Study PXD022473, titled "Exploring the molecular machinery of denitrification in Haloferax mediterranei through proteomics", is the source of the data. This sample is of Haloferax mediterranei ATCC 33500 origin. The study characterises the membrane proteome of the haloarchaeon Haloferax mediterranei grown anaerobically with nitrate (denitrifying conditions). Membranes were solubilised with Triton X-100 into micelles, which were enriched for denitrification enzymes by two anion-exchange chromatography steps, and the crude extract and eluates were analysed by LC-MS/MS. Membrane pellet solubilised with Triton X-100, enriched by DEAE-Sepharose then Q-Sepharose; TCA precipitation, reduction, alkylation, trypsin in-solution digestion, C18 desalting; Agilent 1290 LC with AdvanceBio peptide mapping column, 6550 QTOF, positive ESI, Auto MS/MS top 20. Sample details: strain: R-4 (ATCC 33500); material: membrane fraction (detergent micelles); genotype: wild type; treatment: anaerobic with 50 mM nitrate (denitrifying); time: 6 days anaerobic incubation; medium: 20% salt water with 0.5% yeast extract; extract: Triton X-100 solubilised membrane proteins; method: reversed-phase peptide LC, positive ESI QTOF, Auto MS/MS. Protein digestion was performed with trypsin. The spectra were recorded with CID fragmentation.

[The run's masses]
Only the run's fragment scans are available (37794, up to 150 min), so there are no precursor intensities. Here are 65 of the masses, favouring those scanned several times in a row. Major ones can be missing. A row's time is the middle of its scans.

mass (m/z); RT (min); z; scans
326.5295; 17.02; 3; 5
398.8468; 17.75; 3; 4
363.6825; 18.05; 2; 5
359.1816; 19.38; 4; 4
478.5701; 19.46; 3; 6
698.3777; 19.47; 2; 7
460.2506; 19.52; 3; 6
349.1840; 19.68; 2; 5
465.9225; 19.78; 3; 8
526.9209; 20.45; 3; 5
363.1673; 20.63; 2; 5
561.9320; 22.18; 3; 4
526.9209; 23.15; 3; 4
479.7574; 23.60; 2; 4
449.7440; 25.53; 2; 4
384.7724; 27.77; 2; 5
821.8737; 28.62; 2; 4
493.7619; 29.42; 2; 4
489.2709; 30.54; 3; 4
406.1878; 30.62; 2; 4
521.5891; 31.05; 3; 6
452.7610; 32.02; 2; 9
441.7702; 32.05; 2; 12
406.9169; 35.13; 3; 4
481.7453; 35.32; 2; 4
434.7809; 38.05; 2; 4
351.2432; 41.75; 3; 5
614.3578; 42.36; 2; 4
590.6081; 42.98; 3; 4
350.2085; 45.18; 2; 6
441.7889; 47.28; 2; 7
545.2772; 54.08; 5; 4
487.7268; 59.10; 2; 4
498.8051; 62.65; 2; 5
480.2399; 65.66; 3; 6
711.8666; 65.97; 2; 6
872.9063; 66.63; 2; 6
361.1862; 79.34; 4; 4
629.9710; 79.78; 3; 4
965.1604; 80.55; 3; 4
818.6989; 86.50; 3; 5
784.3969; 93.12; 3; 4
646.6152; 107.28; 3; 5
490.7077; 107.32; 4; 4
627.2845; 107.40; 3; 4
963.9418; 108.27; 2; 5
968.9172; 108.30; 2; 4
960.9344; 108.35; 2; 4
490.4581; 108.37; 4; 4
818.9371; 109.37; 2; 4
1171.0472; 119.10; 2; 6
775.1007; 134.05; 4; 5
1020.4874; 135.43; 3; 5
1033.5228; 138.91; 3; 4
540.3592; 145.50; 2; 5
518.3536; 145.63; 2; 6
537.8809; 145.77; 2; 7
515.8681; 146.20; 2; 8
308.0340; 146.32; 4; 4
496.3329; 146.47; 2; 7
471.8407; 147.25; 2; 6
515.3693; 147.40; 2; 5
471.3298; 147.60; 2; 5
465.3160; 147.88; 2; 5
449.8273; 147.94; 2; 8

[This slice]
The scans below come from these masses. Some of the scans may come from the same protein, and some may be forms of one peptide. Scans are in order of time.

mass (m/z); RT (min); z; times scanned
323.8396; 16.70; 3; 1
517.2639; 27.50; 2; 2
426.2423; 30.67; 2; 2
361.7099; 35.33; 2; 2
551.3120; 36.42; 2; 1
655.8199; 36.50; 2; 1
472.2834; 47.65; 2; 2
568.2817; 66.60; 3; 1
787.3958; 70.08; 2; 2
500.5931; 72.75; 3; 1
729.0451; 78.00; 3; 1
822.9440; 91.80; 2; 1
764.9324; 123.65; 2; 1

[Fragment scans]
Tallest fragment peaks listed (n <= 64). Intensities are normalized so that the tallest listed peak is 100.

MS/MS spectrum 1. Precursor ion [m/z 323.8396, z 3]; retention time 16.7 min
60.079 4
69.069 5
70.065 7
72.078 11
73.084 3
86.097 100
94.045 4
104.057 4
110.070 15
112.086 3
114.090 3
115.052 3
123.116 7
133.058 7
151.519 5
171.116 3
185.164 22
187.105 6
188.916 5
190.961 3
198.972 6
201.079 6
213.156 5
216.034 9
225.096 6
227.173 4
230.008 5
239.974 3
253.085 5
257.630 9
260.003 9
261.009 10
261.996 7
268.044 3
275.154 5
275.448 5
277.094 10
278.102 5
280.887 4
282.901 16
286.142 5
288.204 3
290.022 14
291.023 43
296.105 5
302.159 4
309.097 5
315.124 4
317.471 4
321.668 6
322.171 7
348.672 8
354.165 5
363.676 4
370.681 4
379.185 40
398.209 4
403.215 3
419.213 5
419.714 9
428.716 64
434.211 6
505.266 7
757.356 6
Candidates, best first: unassigned

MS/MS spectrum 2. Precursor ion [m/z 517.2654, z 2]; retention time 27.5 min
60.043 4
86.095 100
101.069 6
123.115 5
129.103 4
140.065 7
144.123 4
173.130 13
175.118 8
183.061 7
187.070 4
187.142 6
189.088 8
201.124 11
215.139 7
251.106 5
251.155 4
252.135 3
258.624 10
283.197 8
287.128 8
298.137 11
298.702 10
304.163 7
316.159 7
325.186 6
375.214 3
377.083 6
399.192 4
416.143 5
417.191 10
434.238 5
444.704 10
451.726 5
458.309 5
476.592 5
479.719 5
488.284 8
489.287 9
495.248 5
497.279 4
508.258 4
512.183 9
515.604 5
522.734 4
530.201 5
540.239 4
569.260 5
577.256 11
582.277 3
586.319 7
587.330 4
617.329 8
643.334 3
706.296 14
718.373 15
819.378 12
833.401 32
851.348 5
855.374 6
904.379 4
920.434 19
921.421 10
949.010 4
Candidates, best first: {"ISDTELAER": 0.99}
What each peak is:
86.095  imm. L/I
173.130  a2
175.118  y1
201.124  b2
298.137  b3-H2O
304.163  y2
399.192  b4-H2O
488.284  y4
508.258  prec-H2O++
617.329  y5
718.373  y6
833.401  y7
920.434  y8

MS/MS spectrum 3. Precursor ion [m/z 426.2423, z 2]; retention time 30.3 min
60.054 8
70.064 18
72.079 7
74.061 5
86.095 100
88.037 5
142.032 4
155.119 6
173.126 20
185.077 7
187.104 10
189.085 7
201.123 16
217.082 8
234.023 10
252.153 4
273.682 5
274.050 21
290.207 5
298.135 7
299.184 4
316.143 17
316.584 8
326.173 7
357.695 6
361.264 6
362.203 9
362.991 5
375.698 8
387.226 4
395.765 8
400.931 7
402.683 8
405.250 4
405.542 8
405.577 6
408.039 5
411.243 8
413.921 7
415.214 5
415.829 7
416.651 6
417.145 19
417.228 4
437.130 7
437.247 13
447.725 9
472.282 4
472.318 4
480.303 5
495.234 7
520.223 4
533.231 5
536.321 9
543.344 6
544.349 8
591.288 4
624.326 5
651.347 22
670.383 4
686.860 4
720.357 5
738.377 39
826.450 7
Candidates, best first: {"LSDVYVR": 0.80}
What each peak is:
72.079  imm. V
86.095  imm. L/I
173.126  a2
201.123  b2
298.135  b3-H2O
326.173  y5++
387.226  a4
415.214  b4
417.228  prec-H2O++
437.247  y3
536.321  y4
651.347  y5
720.357  y6-H2O
738.377  y6

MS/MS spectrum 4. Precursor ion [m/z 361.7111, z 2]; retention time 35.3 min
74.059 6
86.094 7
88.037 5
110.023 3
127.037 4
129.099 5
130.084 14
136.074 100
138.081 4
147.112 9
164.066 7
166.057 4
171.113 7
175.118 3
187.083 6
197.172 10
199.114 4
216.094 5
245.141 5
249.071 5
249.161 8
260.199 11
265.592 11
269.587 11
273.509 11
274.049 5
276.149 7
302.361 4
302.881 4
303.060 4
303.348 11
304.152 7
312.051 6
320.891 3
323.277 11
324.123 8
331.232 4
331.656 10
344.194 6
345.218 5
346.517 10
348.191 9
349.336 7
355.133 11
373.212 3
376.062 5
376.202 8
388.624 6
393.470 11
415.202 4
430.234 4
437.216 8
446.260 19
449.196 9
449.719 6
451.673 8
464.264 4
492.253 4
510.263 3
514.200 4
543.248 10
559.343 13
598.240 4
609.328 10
Candidates, best first: none found

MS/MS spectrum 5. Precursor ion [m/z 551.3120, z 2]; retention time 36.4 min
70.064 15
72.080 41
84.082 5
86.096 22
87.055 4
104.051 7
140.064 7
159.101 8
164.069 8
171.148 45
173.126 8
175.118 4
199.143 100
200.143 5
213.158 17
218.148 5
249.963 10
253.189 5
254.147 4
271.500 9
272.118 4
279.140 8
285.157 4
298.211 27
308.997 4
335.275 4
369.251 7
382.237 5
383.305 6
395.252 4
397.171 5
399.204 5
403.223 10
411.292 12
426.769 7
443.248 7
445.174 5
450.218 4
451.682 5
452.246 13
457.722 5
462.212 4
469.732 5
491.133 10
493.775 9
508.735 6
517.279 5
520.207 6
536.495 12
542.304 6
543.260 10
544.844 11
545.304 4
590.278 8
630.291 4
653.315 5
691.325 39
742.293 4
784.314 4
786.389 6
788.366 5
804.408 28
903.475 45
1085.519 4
Candidates, best first: {"VVVLTGADEAK": 0.99}
What each peak is:
72.080  imm. V
84.082  imm. K-NH3
86.096  imm. L/I
171.148  a2
199.143  b2
213.158  internal-VL
218.148  y2
298.211  b3
411.292  b4
452.246  y9++
462.212  y4
542.304  prec-H2O++
590.278  y6
691.325  y7
786.389  y8-H2O
804.408  y8
903.475  y9

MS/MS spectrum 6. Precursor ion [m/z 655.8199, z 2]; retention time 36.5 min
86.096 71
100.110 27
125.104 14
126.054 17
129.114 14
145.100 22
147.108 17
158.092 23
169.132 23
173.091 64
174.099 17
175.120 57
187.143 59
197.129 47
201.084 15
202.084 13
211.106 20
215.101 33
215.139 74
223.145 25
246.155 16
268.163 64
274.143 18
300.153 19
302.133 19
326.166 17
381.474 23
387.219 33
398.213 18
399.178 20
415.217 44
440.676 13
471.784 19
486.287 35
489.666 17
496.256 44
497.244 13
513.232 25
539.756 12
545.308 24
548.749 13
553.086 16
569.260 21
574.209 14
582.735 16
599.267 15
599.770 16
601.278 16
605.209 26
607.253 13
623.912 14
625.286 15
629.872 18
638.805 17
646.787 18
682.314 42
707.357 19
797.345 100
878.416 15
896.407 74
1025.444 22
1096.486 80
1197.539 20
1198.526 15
Candidates, best first: {"LTAEVDGESYAR": 0.99}
What each peak is:
86.096  imm. L/I
129.114  imm. R
158.092  y1-NH3
173.091  internal-TA
175.120  y1
187.143  a2
197.129  b2-H2O
215.101  internal-VD
215.139  b2
246.155  y2
268.163  b3-H2O
300.153  internal-AEV
302.133  internal-TAE
399.178  y7++
415.217  b4
496.256  y4
513.232  y9++
548.749  y10++
599.267  y11++
599.770  y11++ iso1
625.286  y5
682.314  y6
797.345  y7
878.416  y8-H2O
896.407  y8
1025.444  y9
1096.486  y10
1197.539  y11

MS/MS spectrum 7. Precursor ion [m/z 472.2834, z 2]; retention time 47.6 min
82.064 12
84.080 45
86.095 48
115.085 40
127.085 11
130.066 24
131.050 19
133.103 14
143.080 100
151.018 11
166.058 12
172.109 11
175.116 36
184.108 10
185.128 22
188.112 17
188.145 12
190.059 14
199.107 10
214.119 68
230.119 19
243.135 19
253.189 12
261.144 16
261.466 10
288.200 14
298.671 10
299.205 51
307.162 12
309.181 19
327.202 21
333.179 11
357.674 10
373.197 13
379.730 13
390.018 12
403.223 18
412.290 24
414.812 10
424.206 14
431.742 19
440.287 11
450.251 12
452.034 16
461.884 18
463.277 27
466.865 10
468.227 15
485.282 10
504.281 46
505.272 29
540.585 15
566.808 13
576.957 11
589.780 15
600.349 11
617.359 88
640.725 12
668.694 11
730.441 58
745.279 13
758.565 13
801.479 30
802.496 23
Candidates, best first: {"AAALLTEVR": 0.99}
What each peak is:
86.095  imm. L/I
115.085  a2
143.080  b2
175.116  y1
185.128  internal-AL
214.119  b3
299.205  a4
309.181  y5++
327.202  b4
403.223  y3
412.290  a5
440.287  b5
463.277  prec-H2O++
504.281  y4
617.359  y5
730.441  y6
801.479  y7

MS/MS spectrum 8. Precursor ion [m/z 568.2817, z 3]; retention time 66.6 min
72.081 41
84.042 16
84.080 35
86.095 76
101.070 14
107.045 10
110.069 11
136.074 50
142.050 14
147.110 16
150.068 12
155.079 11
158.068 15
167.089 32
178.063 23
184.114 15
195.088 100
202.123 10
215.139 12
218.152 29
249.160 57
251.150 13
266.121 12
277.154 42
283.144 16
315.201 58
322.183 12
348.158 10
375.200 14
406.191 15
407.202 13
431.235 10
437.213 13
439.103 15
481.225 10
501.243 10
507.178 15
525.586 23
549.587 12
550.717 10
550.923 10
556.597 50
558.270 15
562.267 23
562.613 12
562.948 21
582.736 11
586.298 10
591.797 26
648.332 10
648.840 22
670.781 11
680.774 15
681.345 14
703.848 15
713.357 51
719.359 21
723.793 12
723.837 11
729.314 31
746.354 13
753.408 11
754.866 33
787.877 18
Candidates, best first: not identified

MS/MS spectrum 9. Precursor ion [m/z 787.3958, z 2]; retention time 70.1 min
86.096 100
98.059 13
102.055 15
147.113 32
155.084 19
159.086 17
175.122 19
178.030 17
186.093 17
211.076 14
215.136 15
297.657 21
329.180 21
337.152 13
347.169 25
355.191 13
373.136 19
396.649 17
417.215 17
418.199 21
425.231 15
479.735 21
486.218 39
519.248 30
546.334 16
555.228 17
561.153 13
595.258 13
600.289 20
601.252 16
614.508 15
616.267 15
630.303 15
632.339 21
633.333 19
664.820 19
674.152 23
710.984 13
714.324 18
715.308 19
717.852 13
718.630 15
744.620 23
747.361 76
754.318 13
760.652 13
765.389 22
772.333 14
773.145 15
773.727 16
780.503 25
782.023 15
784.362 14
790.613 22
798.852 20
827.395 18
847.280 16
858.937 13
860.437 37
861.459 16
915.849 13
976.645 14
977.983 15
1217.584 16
Candidates, best first: {"IGGEEDLIDLTAGDR": 0.99}
What each peak is:
86.096  imm. L/I
102.055  imm. E
175.122  y1
347.169  y3
373.136  internal-GGEE
418.199  y4
486.218  b5
519.248  y5
600.289  y11-H2O++
601.252  b6
632.339  y6
664.820  y12-H2O++
714.324  b7
747.361  y7
860.437  y8
1217.584  y11

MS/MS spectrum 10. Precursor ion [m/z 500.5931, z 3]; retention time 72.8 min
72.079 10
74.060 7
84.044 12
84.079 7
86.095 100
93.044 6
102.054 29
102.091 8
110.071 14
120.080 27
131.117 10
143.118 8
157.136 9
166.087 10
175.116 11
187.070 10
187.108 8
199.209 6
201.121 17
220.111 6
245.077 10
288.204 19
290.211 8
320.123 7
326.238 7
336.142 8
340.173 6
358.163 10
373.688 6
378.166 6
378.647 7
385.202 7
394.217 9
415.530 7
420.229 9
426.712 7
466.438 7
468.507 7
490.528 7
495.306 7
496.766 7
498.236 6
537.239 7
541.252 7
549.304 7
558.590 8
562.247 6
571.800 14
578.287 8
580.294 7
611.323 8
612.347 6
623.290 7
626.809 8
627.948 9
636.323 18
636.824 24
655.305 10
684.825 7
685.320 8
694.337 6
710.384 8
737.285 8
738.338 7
Candidates, best first: {"LDEFADVVAHDLR": 0.98}
What each peak is:
72.079  imm. V
84.044  imm. E-H2O
86.095  imm. L/I
102.054  imm. E
110.071  imm. H
120.080  imm. F
175.116  y1
201.121  a2
288.204  y2
358.163  b3
571.800  y10++
611.323  y5
636.323  y11++
636.824  y11++ iso1
684.825  y12-H2O++
685.320  y12-NH3++
710.384  y6

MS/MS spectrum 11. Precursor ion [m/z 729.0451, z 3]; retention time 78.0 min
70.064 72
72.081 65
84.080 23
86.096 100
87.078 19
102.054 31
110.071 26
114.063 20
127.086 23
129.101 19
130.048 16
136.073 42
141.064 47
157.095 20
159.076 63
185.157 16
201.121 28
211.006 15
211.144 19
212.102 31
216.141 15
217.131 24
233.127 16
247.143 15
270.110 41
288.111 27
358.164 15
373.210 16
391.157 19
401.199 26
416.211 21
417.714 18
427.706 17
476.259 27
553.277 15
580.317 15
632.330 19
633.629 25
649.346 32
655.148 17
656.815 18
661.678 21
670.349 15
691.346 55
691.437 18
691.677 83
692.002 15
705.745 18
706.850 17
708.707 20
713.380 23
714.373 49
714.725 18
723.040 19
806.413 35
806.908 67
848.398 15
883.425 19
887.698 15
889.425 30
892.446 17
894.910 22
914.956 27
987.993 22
Candidates, best first: {"LPFTDWQPRPDVTEGASLR": 0.45}
What each peak is:
70.064  imm. P
72.081  imm. V
86.096  imm. L/I
102.054  imm. E
211.144  b2
632.330  y6
649.346  y12++
691.346  y18+++
691.677  y18+++ iso1
713.380  y13++
723.040  prec-H2O+++
806.413  y14++
806.908  y14++ iso1
987.993  y17++

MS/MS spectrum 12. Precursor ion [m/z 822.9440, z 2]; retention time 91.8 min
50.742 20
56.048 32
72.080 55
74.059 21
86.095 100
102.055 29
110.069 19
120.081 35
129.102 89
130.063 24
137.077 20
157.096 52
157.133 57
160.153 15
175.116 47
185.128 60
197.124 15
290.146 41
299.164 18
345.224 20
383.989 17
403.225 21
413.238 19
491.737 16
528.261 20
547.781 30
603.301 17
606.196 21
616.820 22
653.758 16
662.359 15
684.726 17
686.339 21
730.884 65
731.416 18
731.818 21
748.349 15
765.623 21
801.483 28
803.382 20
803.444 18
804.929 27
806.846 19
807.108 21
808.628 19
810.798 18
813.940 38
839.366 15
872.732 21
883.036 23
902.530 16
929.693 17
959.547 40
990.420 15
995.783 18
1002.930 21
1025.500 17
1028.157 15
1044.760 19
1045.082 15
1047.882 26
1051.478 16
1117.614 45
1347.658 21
Candidates, best first: {"AILDDGTGTLTAILDR": 0.99}
What each peak is:
74.059  imm. T
86.095  imm. L/I
157.133  a2
175.116  y1
185.128  b2
290.146  y2
403.225  y3
413.238  b4
528.261  b5
616.820  y12++
686.339  b7
730.884  y14++
801.483  y7
813.940  prec-H2O++
902.530  y8
959.547  y9
1117.614  y11
1347.658  y13

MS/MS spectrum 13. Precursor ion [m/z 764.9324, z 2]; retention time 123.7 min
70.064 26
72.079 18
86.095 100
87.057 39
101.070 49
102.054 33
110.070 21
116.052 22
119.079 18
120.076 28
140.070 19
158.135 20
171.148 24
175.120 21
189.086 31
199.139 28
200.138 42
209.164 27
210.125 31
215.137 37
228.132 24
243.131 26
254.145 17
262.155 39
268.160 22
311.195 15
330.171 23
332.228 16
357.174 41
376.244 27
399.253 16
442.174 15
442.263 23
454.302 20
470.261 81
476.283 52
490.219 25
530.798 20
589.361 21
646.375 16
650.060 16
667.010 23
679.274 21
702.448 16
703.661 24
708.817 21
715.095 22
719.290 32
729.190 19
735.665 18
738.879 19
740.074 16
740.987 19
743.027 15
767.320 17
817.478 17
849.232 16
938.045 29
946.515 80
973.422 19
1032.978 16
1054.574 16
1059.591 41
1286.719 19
Candidates, best first: {"IENLIEDLLTLSR": 0.99}
What each peak is:
86.095  imm. L/I
102.054  imm. E
175.120  y1
215.137  a2
243.131  b2
262.155  y2
357.174  b3
442.263  a4
470.261  b4
476.283  y4
589.361  y5
702.448  y6
817.478  y7
946.515  y8
1059.591  y9
1286.719  y11

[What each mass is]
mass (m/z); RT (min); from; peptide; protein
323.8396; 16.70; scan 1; no label; -
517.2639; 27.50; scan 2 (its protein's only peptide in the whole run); ISDTELAER; AsnC family transcriptional regulator (I3RAN3) (rests on one peptide)
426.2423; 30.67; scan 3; LSDVYVR (uncertain); rpaC, if the peptide is right
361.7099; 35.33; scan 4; no label; -
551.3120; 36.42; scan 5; VVVLTGADEAK; paaG
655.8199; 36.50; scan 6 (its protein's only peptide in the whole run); LTAEVDGESYAR; hmp (rests on one peptide)
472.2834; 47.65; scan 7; AAALLTEVR; rpaC
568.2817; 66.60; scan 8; no label; -
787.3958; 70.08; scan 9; IGGEEDLIDLTAGDR; rpaC
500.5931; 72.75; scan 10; LDEFADVVAHDLR; oye2
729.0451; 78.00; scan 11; LPFTDWQPRPDVTEGASLR (only a guess); rpaC, if the peptide is right
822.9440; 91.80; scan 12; AILDDGTGTLTAILDR; rpaC
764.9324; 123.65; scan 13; IENLIEDLLTLSR; oye2

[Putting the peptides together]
- Scans 7, 9 and 12: 3 peptides of Replication factor A (rpaC, I3R4G5). These scans cover residues 162-176, 331-346 and 417-425 of its 426 residues. Scans 3 and 11 may belong here too.
- Scans 10 and 13: 2 peptides of histidine kinase (oye2, I3R4V4). These scans cover residues 843-855 and 887-899 of its 1054 residues.